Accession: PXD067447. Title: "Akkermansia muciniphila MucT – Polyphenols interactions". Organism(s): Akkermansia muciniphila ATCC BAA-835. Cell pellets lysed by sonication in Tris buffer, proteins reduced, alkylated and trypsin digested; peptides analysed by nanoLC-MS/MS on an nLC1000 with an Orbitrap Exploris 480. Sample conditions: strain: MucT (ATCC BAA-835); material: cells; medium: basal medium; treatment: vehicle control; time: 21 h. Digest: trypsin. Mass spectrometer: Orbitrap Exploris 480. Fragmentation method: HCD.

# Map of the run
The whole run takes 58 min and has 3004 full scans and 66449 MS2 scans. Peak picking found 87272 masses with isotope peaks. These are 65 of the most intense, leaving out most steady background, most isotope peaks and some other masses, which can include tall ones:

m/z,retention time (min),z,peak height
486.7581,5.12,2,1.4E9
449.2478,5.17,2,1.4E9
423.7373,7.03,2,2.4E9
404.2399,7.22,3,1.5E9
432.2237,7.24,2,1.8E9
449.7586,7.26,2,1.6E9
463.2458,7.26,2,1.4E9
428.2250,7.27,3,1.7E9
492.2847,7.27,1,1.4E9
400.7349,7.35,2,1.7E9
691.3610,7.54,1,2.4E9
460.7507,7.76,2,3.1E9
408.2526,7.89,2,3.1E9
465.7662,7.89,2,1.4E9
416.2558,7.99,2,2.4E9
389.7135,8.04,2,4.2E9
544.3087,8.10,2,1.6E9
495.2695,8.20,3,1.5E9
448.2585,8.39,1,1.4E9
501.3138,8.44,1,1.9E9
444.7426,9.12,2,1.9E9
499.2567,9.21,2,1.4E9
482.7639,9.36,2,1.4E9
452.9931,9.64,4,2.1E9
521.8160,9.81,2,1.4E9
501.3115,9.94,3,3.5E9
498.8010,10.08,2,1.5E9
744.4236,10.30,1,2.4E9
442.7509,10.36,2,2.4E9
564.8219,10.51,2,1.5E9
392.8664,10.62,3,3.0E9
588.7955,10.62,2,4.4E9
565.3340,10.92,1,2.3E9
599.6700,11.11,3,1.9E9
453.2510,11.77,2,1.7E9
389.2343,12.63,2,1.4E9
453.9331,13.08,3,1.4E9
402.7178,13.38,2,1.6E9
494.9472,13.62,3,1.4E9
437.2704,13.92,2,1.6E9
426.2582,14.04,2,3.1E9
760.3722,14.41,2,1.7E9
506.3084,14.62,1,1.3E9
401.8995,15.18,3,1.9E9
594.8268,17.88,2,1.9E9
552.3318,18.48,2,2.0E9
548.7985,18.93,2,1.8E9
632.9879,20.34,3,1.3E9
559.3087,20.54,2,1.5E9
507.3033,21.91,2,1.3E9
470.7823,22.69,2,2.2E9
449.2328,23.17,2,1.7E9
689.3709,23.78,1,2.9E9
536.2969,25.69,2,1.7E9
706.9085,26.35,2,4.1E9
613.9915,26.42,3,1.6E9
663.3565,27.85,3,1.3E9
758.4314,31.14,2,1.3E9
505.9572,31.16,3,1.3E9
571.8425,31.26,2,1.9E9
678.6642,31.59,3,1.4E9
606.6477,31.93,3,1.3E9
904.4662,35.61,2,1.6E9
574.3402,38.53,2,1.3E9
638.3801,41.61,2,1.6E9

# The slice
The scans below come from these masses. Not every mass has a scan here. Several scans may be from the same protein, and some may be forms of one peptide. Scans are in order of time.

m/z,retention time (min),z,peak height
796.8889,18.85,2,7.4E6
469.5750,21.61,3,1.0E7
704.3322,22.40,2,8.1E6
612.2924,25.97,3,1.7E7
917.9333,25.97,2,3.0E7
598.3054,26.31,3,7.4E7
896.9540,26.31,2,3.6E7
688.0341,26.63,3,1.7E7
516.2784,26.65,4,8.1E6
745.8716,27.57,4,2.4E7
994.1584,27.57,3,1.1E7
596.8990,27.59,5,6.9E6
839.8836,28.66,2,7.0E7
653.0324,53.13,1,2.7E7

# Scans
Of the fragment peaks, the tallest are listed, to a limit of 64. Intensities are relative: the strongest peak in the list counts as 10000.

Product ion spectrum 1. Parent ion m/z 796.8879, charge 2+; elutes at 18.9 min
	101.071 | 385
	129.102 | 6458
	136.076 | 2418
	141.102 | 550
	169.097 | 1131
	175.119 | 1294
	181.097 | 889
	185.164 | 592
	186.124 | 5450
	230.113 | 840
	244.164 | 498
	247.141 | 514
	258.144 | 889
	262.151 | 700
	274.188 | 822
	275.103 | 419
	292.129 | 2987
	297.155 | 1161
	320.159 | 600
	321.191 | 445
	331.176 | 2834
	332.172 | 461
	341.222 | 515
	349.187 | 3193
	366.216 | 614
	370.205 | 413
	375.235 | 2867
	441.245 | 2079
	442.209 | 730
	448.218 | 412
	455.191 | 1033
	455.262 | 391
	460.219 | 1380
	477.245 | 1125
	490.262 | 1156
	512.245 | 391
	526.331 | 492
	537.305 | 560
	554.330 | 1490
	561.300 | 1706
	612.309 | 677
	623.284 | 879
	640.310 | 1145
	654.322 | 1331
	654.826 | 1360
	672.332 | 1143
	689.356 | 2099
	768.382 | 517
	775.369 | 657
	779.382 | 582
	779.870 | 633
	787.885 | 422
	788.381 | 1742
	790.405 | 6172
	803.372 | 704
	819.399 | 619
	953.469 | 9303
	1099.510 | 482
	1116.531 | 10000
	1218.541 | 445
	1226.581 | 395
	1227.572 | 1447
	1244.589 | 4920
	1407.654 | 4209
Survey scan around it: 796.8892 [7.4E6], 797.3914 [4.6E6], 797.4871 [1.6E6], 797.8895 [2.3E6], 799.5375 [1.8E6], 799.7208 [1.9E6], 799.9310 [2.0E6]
Annotated peaks: 175.119 is y1, 262.151 is y2, 375.235 is y3, 490.262 is y4, 561.300 is y5, 689.356 is y6, 790.405 is y7, 953.469 is y8, 1116.531 is y9, 1244.589 is y10, 1407.654 is y11, 768.382 is y12(2+), 186.124 is b2, 349.187 is b3, 477.245 is b4, 640.310 is b5, 803.372 is b6, 1218.541 is b10, 672.332 is y6-NH3, 1099.510 is y9-NH3, 1226.581 is y10-H2O, 1227.572 is y10-NH3, 169.097 is b2-NH3, 331.176 is b3-H2O, 460.219 is b4-NH3, 623.284 is b5-NH3, 321.191 is a3, 612.309 is a5, 787.885 is precursor-H2O(2+), 788.381 is precursor-NH3(2+), 230.113 is internal-TQ, 292.129 is internal-YQ, 455.191 is internal-YQY, 101.071 is Imm-Q, 136.076 is Imm-Y
Peptide call: GKYQYYTQADLSR [confident]

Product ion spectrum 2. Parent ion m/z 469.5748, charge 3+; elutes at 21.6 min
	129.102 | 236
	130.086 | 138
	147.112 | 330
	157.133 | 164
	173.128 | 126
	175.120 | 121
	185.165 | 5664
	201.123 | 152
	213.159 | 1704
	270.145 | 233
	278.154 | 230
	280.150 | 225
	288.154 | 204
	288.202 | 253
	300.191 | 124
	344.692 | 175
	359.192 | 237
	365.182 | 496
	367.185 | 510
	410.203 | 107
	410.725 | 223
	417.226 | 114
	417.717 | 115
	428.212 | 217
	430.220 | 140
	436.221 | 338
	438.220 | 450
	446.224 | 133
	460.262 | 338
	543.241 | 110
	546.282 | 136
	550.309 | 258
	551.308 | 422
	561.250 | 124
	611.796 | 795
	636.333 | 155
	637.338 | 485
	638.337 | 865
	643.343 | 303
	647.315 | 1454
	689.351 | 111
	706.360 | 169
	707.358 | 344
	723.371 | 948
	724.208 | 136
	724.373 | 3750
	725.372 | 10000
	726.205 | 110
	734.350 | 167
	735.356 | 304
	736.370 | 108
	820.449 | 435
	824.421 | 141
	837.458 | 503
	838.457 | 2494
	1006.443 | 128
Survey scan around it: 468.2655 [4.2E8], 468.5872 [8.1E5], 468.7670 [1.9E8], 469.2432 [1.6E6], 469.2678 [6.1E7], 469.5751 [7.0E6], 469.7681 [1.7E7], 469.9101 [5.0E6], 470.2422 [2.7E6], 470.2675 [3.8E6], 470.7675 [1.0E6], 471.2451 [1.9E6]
Annotated peaks: 175.120 is y1, 288.202 is y2, 546.282 is y4, 643.343 is y5, 611.796 is y9(2+), 647.315 is y10(2+), 157.133 is a2
Peptide call: IAYREMPEELR [probable]

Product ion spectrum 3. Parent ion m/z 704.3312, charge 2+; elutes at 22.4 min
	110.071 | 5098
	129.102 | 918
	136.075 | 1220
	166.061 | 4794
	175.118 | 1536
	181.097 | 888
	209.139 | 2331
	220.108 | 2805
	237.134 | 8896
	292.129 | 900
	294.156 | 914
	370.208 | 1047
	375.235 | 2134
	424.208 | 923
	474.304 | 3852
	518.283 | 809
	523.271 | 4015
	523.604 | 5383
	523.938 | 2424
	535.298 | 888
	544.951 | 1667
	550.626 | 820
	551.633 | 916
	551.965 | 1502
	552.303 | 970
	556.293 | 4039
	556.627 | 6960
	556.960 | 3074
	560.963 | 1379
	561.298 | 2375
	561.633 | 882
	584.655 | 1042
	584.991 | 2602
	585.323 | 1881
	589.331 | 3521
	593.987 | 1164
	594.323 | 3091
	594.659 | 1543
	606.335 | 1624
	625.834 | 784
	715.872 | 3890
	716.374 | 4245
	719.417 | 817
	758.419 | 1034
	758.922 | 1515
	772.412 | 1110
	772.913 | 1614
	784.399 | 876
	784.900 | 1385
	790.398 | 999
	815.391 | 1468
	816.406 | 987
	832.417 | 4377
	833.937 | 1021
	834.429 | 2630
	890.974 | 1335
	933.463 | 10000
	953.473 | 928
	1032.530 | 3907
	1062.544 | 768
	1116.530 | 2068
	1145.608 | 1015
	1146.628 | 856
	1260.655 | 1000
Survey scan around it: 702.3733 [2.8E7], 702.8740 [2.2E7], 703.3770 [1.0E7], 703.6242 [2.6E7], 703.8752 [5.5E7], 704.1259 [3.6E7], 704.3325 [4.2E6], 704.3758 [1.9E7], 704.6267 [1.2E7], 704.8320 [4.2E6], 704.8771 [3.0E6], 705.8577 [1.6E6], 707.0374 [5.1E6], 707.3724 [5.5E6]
Against scan 1, the neutral mass is about 185.11 Da lighter. Shared peaks include that scan's y1, y3, y5, y7, y8 and y9. Shifted by that mass: that scan's b4 to 292.129 (b2 here).
Annotated peaks: 175.118 is y1, 375.235 is y3, 561.298 is y5, 790.398 is y7, 953.473 is y8, 1116.530 is y9, 292.129 is b2, 136.075 is Imm-Y
Peptide call: YQYYTQADLSR [probable]
Probably co-isolated: VHGGALALTHKSLHEDIVTQDDVSIR (4+, m/z 703.62): 237.134 is b2, 294.156 is b3, 474.304 is y4, 535.298 is b6, 589.331 is y5, 606.335 is b7, 719.417 is b8, 832.417 is y7, 933.463 is y8, 1032.530 is y9, 1145.608 is y10

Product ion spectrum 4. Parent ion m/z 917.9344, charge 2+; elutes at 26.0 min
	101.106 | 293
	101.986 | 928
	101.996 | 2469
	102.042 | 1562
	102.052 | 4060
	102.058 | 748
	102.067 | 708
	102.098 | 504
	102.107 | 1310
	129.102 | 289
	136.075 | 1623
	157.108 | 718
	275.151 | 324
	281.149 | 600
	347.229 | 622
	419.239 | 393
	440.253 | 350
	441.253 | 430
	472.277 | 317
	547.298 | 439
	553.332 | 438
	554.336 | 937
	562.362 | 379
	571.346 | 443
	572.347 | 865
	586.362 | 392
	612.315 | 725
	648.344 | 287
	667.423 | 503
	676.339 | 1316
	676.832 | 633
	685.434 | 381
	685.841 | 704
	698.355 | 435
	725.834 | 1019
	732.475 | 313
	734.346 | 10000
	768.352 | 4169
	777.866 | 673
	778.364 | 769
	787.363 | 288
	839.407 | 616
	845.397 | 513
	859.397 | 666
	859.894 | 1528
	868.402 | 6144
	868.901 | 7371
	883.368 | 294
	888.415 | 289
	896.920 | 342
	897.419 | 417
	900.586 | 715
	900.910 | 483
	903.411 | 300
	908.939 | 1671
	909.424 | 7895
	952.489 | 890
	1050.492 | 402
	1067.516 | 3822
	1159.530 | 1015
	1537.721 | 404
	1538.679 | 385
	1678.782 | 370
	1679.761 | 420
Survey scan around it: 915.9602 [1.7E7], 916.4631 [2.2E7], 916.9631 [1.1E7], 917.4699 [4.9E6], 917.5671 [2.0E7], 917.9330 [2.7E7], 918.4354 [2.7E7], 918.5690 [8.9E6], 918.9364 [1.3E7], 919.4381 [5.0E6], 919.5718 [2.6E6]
Annotated peaks: 281.149 is y2, 768.352 is y6, 883.368 is y7, 1159.530 is y9, 1678.782 is y13, 419.239 is b3, 547.298 is b4, 676.339 is b5, 839.407 is b6, 952.489 is b7, 1067.516 is b8, 612.315 is b9(2+), 676.832 is b10(2+), 734.346 is b11(2+), 777.866 is b12(2+), 859.397 is b13(2+), 1050.492 is b8-NH3, 725.834 is b11-NH3(2+), 648.344 is a5, 908.939 is precursor-H2O(2+), 909.424 is precursor-NH3(2+), 136.075 is Imm-Y, 778.364 is b12(2+) 13C
Peptide call: RYVQEYLDREDSYV [confident]

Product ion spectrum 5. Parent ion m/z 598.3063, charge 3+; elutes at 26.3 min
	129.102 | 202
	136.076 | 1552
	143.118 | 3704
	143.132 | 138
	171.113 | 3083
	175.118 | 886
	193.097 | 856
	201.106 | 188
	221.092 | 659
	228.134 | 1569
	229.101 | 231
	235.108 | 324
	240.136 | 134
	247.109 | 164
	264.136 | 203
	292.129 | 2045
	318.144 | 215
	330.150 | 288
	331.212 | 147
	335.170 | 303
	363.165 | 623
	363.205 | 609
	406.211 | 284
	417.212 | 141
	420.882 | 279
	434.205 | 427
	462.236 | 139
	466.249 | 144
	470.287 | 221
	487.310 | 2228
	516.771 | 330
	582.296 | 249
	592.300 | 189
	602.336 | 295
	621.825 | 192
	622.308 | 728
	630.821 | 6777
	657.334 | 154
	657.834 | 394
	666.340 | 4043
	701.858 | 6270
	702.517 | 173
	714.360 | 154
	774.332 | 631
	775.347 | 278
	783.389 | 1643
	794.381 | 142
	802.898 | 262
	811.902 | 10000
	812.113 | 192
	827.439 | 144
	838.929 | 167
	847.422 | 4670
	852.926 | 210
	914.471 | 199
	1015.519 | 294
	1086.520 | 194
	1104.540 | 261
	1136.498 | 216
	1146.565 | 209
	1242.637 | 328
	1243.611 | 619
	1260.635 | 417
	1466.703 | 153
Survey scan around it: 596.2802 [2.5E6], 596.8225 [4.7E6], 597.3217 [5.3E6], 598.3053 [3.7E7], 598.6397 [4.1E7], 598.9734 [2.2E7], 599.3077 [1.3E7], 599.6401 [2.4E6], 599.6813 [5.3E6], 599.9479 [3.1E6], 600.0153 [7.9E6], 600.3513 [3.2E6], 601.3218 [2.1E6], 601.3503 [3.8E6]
Annotated peaks: 175.118 is y1, 487.310 is y4, 602.336 is y5, 466.249 is y8(2+), 516.771 is y9(2+), 582.296 is y10(2+), 1260.635 is y11, 630.821 is y11(2+), 666.340 is y12(2+), 701.858 is y13(2+), 783.389 is y14(2+), 811.902 is y15(2+), 847.422 is y16(2+), 171.113 is b2, 228.134 is b3, 462.236 is b5, 470.287 is y4-NH3, 827.439 is y7-NH3, 914.471 is y8-NH3, 1015.519 is y9-NH3, 1146.565 is y10-NH3, 1243.611 is y11-NH3, 622.308 is y11-NH3(2+), 657.334 is y12-H2O(2+), 802.898 is y15-H2O(2+), 143.118 is a2, 592.300 is precursor-H2O(3+), 193.097 is internal-GY-CO, 201.106 is internal-PM-CO, 221.092 is internal-GY, 229.101 is internal-PM, 235.108 is internal-YA, 240.136 is internal-AAP, 292.129 is internal-AGY, 330.150 is internal-PMT, 363.165 is internal-AGYA, 136.076 is Imm-Y
Peptide call: VAGYAAPMTSLEDGVRR [confident]

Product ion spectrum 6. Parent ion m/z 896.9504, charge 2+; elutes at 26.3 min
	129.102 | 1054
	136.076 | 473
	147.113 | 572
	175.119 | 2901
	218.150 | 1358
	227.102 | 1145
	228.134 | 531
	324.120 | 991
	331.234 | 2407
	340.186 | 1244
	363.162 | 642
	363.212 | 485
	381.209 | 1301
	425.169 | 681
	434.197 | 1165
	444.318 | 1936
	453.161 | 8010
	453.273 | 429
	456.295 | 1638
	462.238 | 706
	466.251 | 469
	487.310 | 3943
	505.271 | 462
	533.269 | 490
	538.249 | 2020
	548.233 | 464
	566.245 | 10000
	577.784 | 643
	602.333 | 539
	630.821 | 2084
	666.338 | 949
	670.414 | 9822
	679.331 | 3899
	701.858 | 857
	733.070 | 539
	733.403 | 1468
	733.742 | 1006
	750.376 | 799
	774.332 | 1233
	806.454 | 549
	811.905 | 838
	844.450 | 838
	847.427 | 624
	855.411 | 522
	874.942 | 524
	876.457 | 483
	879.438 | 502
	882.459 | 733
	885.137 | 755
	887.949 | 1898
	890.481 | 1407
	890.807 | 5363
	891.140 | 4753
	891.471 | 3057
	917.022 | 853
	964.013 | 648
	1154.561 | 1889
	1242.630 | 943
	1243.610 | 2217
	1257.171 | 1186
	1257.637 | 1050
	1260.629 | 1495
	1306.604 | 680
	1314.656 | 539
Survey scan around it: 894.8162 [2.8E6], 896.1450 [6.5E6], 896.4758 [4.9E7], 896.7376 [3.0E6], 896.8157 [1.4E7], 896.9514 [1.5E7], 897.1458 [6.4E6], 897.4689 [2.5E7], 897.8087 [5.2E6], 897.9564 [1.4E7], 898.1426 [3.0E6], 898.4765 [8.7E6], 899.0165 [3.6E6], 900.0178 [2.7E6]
The same neutral mass as scan 5, in a different charge state and at about the same time. Shared peaks include that scan's y5, y8(2+), y11, y11(2+), y12(2+), y13(2+), y15(2+) and y16(2+).
Annotated peaks: 175.119 is y1, 487.310 is y4, 602.333 is y5, 844.450 is y7, 466.251 is y8(2+), 1260.629 is y11, 630.821 is y11(2+), 666.338 is y12(2+), 701.858 is y13(2+), 811.905 is y15(2+), 847.427 is y16(2+), 228.134 is b3, 462.238 is b5, 533.269 is b6, 1306.604 is b13, 1242.630 is y11-H2O, 1243.610 is y11-NH3, 1314.656 is y12-NH3, 887.949 is precursor-H2O(2+), 136.076 is Imm-Y
Peptide call: VAGYAAPMTSLEDGVRR [probable]

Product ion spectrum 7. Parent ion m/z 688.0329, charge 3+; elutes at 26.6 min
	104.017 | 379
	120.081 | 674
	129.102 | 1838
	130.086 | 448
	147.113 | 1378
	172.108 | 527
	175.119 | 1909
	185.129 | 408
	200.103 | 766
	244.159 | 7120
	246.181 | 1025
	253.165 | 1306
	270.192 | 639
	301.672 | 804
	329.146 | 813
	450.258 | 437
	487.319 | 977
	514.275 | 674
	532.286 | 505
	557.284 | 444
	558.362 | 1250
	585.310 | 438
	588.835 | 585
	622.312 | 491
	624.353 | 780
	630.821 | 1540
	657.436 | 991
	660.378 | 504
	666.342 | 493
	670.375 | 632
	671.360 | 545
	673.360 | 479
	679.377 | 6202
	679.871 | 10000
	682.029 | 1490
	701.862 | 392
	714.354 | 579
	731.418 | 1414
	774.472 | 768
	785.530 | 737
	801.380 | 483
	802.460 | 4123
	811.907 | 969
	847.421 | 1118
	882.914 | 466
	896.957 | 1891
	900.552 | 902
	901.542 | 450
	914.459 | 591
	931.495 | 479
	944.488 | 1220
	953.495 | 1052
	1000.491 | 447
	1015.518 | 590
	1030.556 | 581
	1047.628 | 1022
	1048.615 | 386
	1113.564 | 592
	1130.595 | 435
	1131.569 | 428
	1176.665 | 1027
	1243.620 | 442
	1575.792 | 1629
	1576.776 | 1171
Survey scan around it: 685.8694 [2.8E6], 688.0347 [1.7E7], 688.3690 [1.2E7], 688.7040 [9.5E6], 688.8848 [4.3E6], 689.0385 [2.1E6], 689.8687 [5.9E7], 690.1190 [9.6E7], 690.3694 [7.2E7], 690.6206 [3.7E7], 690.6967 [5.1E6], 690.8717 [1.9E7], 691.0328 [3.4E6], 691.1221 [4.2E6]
Compared with scan 5, this peptide measures about 269.18 Da heavier. Shared peaks include scan 5's y1, y4, y11(2+), y12(2+), y13(2+), y15(2+) and y16(2+). Shifted by that mass: that scan's b5 to 731.418 (b7 here).
Annotated peaks: 175.119 is y1, 487.319 is y4, 244.159 is y4(2+), 301.672 is y5(2+), 931.495 is y8, 630.821 is y11(2+), 666.342 is y12(2+), 701.862 is y13(2+), 811.907 is y15(2+), 847.421 is y16(2+), 896.957 is y17(2+), 270.192 is b2, 660.378 is b6, 731.418 is b7, 802.460 is b8, 450.258 is b9(2+), 1030.556 is b10, 1575.792 is b15, 944.488 is b18(2+), 585.310 is y5-NH3, 714.354 is y6-NH3, 914.459 is y8-NH3, 1015.518 is y9-NH3, 1243.620 is y11-NH3, 622.312 is y11-NH3(2+), 253.165 is b2-NH3, 682.029 is precursor-H2O(3+)
Peptide call: LRVAGYAAPMTSLEDGVRR [confident]
Probably co-isolated: QAEFDKVAGALVK (2+, m/z 688.38): 147.113 is y1, 200.103 is b2, 246.181 is y2, 329.146 is b3, 558.362 is y6, 785.530 is y8, 900.552 is y9, 1176.665 is y11

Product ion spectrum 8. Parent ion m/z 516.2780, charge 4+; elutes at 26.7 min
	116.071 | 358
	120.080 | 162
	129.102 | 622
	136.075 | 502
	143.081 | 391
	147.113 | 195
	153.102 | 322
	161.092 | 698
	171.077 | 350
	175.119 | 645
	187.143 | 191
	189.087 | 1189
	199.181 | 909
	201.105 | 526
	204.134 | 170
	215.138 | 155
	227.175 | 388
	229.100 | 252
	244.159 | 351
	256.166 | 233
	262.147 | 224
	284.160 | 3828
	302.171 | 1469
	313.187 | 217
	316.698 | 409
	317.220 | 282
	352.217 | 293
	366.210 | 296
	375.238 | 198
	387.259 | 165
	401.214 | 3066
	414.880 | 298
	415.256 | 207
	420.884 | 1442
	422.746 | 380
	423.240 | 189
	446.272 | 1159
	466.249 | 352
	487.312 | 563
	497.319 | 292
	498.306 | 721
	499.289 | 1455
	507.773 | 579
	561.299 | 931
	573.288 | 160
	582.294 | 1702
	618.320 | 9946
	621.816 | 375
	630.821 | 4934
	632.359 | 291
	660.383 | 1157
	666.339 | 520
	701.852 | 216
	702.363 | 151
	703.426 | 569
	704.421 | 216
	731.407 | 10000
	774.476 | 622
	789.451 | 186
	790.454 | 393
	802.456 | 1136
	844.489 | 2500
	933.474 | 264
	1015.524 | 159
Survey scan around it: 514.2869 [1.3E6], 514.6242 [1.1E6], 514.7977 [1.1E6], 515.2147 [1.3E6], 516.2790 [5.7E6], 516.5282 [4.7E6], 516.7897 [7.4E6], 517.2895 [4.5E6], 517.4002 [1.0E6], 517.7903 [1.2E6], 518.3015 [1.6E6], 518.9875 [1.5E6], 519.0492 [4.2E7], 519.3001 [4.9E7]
Same neutral mass as scan 7, at another charge and at about the same time. Recurring here: scan 7's b6, b8, y1, y4, y4(2+), y11(2+), y12(2+) and y13(2+).
Annotated peaks: 175.119 is y1, 487.312 is y4, 244.159 is y4(2+), 466.249 is y8(2+), 582.294 is y10(2+), 630.821 is y11(2+), 420.884 is y11(3+), 666.339 is y12(2+), 701.852 is y13(2+), 497.319 is b5, 660.383 is b6, 366.210 is b7(2+), 802.456 is b8, 1015.524 is y9-NH3, 507.773 is y9-H2O(2+), 573.288 is y10-H2O(2+), 621.816 is y11-H2O(2+), 143.081 is internal-AA, 161.092 is internal-TS-CO, 171.077 is internal-TS-H2O, 189.087 is internal-TS, 201.105 is internal-PM-CO, 229.100 is internal-PM, 284.160 is internal-TSL-H2O, 302.171 is internal-TSL, 136.075 is Imm-Y
Peptide call: LRVAGYAAPMTSLEDGVRR [probable]

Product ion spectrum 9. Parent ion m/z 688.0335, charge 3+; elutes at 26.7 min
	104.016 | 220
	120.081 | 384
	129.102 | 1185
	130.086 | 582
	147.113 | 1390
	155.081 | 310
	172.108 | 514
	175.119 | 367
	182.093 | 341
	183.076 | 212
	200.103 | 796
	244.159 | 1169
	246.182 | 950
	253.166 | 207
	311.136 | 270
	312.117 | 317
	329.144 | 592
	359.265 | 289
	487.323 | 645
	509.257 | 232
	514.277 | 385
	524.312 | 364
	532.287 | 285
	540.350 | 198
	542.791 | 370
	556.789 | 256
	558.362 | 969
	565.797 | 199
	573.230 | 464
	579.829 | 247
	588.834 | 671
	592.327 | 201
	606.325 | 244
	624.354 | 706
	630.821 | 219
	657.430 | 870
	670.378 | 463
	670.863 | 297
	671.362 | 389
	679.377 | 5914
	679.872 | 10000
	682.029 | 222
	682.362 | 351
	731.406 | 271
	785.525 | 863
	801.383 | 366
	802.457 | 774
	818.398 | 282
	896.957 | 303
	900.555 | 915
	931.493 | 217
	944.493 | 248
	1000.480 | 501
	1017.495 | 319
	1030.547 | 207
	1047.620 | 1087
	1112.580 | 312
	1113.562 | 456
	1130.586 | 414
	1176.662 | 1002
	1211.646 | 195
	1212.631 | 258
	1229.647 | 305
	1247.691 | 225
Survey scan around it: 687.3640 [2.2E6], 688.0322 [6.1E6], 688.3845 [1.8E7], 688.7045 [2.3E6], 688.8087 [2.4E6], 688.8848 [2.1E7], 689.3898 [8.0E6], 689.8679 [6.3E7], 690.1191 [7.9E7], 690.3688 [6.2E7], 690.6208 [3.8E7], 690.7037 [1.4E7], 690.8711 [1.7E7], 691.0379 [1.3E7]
Same precursor as scan 7 and at about the same time. The peaks in common include that scan's b8, b10, b18(2+), y1, y4(2+), y8, y11(2+) and y17(2+).
Annotated peaks: 175.119 is y1, 244.159 is y4(2+), 931.493 is y8, 630.821 is y11(2+), 896.957 is y17(2+), 802.457 is b8, 1030.547 is b10, 944.493 is b18(2+), 253.166 is b2-NH3, 682.029 is precursor-H2O(3+), 682.362 is precursor-NH3(3+)
Peptide call: LRVAGYAAPMTSLEDGVRR [probable]
Probably co-isolated: QAEFDKVAGALVK (2+, m/z 688.38): 147.113 is y1, 200.103 is b2, 246.182 is y2, 329.144 is b3, 359.265 is y3, 487.323 is y5, 558.362 is y6, 657.430 is y7, 785.525 is y8, 900.555 is y9, 1017.495 is b10, 1047.620 is y10, 1130.586 is b11, 1176.662 is y11, 1229.647 is b12, 1247.691 is y12

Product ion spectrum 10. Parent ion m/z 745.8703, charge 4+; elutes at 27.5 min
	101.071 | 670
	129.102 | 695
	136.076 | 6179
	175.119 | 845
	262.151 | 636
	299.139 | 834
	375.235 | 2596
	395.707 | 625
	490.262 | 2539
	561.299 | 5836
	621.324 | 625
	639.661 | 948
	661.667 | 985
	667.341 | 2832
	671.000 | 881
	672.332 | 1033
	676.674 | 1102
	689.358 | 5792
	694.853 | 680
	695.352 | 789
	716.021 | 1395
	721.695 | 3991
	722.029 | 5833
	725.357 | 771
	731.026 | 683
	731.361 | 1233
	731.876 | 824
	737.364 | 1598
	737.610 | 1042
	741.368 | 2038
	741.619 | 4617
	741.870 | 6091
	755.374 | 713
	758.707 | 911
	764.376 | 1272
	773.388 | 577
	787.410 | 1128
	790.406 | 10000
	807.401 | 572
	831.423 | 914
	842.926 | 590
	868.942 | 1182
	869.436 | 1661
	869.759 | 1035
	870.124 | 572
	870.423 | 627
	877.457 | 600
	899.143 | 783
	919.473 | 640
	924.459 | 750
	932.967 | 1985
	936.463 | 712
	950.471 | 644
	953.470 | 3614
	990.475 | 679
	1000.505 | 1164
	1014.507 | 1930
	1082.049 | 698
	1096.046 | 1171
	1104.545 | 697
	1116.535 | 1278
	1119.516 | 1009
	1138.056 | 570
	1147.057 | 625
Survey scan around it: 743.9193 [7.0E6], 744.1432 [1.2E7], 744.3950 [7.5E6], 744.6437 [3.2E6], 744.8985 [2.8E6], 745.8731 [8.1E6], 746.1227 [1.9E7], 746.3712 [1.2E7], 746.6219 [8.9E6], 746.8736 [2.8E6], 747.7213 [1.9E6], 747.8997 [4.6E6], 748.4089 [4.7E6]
Against scan 1, this peptide measures about 1387.69 Da heavier. Recurring here: scan 1's y2, y3, y4, y5, y6, y7, y8 and y9.
Annotated peaks: 175.119 is y1, 262.151 is y2, 375.235 is y3, 490.262 is y4, 561.299 is y5, 689.358 is y6, 790.406 is y7, 395.707 is y7(2+), 953.470 is y8, 1116.535 is y9, 621.324 is y15(3+), 764.376 is b6, 990.475 is b8, 1119.516 is b9, 694.853 is b11(2+), 787.410 is b13(2+), 868.942 is b14(2+), 932.967 is b15(2+), 1014.507 is b16(2+), 676.674 is b16(3+), 1096.046 is b17(2+), 731.026 is b17(3+), 807.401 is b19(3+), 672.332 is y6-NH3, 924.459 is b15-NH3(2+), 1138.056 is b18-NH3(2+), 741.368 is precursor-H2O(4+), 741.619 is precursor-NH3(4+), 101.071 is Imm-Q, 136.076 is Imm-Y, 695.352 is b11(2+) 13C, 731.361 is b17(3+) 13C, 741.870 is precursor-NH3(4+) 13C
Peptide call: IAYREMPEELRGKYQYYTQADLSR [confident]

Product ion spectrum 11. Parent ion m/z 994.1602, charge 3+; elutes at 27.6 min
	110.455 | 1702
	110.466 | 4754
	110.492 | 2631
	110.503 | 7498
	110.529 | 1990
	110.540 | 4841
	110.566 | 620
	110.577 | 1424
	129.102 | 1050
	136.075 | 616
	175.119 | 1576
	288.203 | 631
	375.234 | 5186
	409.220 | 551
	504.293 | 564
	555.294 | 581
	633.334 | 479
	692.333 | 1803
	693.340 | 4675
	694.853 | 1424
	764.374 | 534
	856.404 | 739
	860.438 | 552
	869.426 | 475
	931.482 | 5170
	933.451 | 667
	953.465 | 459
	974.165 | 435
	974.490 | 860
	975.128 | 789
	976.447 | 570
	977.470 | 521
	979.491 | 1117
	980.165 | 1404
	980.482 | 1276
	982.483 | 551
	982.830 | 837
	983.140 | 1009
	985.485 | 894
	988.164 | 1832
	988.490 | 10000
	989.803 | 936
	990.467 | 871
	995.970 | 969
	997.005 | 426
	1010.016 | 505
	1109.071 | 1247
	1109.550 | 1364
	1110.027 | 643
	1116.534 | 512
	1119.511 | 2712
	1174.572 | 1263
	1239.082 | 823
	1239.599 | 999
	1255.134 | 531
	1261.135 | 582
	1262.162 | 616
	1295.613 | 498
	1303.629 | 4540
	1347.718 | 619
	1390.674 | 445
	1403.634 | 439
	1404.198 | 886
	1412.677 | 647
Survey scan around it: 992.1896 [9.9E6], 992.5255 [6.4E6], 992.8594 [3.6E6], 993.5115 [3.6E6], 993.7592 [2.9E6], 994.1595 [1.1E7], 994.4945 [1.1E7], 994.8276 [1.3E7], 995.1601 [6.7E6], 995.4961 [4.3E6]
Same neutral mass as scan 10, in a different charge state and at about the same time. The peaks in common include scan 10's b6, b8, b9, b11(2+), y1, y3, y8 and y9.
Annotated peaks: 175.119 is y1, 375.234 is y3, 953.465 is y8, 1116.534 is y9, 931.482 is y15(2+), 1174.572 is y19(2+), 1239.082 is y20(2+), 504.293 is b4, 633.334 is b5, 764.374 is b6, 990.467 is b8, 1119.511 is b9, 694.853 is b11(2+), 1303.629 is b21(2+), 860.438 is b14-NH3(2+), 988.164 is precursor-H2O(3+), 988.490 is precursor-NH3(3+), 136.075 is Imm-Y
Peptide call: IAYREMPEELRGKYQYYTQADLSR [probable]

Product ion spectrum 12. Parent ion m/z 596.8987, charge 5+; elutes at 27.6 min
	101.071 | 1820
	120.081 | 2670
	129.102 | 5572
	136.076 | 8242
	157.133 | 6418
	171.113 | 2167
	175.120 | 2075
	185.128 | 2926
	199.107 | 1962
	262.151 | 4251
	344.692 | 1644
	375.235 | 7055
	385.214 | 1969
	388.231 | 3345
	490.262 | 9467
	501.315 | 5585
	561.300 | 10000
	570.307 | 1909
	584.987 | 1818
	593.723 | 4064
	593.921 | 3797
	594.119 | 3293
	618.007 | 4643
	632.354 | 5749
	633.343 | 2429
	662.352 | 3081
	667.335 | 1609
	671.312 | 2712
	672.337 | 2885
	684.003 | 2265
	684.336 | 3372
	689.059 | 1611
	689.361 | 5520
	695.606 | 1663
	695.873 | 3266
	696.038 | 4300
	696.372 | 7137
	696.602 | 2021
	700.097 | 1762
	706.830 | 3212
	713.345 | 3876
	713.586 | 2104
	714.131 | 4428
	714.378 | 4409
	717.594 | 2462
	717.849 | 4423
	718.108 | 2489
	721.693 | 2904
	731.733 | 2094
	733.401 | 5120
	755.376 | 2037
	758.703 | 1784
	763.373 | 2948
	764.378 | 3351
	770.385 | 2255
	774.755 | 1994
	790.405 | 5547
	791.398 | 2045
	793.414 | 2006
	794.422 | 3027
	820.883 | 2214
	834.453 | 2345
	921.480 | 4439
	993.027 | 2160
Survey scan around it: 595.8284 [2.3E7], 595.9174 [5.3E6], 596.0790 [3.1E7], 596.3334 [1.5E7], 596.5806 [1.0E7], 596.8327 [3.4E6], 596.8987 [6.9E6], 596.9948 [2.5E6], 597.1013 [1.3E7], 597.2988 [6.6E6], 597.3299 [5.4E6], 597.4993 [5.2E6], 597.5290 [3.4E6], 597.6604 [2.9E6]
The same neutral mass as scan 11, at another charge and at about the same time. Shared peaks include that scan's b5, b6, y1 and y3.
Annotated peaks: 175.120 is y1, 262.151 is y2, 375.235 is y3, 490.262 is y4, 561.300 is y5, 689.361 is y6, 790.405 is y7, 185.128 is b2, 633.343 is b5, 764.378 is b6, 672.337 is y6-NH3, 157.133 is a2, 101.071 is Imm-Q, 136.076 is Imm-Y
Peptide call: IAYREMPEELRGKYQYYTQADLSR [probable]
Probably co-isolated: TPPKFTPVSTTMLVNR (3+, m/z 597.00): 199.107 is b2, 388.231 is y3, 501.315 is y4, 632.354 is y5, 733.401 is y6, 834.453 is y7, 921.480 is y8

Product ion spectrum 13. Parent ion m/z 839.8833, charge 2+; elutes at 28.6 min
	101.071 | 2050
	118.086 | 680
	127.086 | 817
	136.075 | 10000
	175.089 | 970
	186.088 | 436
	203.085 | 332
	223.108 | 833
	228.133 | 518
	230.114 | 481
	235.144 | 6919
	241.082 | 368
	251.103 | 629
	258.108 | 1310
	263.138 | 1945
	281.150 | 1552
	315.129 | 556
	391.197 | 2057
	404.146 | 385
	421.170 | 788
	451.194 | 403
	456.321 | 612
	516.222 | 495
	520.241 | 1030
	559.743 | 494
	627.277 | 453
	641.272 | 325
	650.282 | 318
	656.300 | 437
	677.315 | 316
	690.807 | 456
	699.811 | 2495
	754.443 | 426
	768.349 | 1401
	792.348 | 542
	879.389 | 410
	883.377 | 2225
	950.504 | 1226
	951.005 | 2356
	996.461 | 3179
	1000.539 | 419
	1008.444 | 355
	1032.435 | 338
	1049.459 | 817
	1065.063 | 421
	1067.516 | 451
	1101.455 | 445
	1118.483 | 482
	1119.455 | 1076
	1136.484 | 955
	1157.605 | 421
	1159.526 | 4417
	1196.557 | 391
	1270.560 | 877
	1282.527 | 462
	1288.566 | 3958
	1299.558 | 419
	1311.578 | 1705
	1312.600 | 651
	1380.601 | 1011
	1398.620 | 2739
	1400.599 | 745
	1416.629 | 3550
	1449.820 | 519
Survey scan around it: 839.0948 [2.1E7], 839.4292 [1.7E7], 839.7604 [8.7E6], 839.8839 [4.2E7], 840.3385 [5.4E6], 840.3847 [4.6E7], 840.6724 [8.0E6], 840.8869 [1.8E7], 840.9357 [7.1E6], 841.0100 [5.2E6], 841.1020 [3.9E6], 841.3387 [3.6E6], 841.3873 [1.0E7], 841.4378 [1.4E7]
Compared with scan 4, the neutral mass is about 156.10 Da lighter. The peaks in common include scan 4's y2, y6, y7 and y9. Moved by the same mass, divided by the ion's charge: scan 4's b3 to 263.138 (b2 here), b4 to 391.197 (b3 here), b5 to 520.241 (b4 here), b11(2+) to 656.300 (b10(2+) here), b12(2+) to 699.811 (b11(2+) here).
Annotated peaks: 118.086 is y1, 281.150 is y2, 768.349 is y6, 883.377 is y7, 996.461 is y8, 1159.526 is y9, 1288.566 is y10, 1416.629 is y11, 263.138 is b2, 391.197 is b3, 520.241 is b4, 1067.516 is b8, 1196.557 is b9, 1311.578 is b10, 656.300 is b10(2+), 1398.620 is b11, 699.811 is b11(2+), 1270.560 is y10-H2O, 1380.601 is b11-H2O, 690.807 is b11-H2O(2+), 235.144 is a2, 223.108 is internal-SY-CO, 228.133 is internal-VQ, 230.114 is internal-QE-CO, 251.103 is internal-SY, 258.108 is internal-QE, 421.170 is internal-QEY, 101.071 is Imm-Q, 136.075 is Imm-Y
Peptide call: YVQEYLDREDSYV [confident]

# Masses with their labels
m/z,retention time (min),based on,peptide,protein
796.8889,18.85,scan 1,GKYQYYTQADLSR,hldD
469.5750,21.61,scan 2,IAYREMPEELR,hldD
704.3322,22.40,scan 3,YQYYTQADLSR,hldD
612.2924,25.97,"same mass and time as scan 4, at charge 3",RYVQEYLDREDSYV,hldD
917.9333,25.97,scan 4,RYVQEYLDREDSYV,hldD
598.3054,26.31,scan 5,VAGYAAPMTSLEDGVRR,hldD
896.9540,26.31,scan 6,VAGYAAPMTSLEDGVRR,hldD
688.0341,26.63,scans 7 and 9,LRVAGYAAPMTSLEDGVRR,hldD
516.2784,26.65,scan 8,LRVAGYAAPMTSLEDGVRR,hldD
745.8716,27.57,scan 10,IAYREMPEELRGKYQYYTQADLSR,hldD
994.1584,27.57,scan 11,IAYREMPEELRGKYQYYTQADLSR,hldD
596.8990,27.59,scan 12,IAYREMPEELRGKYQYYTQADLSR,hldD
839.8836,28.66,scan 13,YVQEYLDREDSYV,hldD
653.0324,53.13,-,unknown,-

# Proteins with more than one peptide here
- Scans 1, 2, 3, 4, 5, 6, 7, 8, 9, 10, 11, 12 and 13: 8 peptides of ADP-L-glycero-D-manno-heptose-6-epimerase (hldD, B2UQ57). These scans cover residues 273-328 of its 328 residues.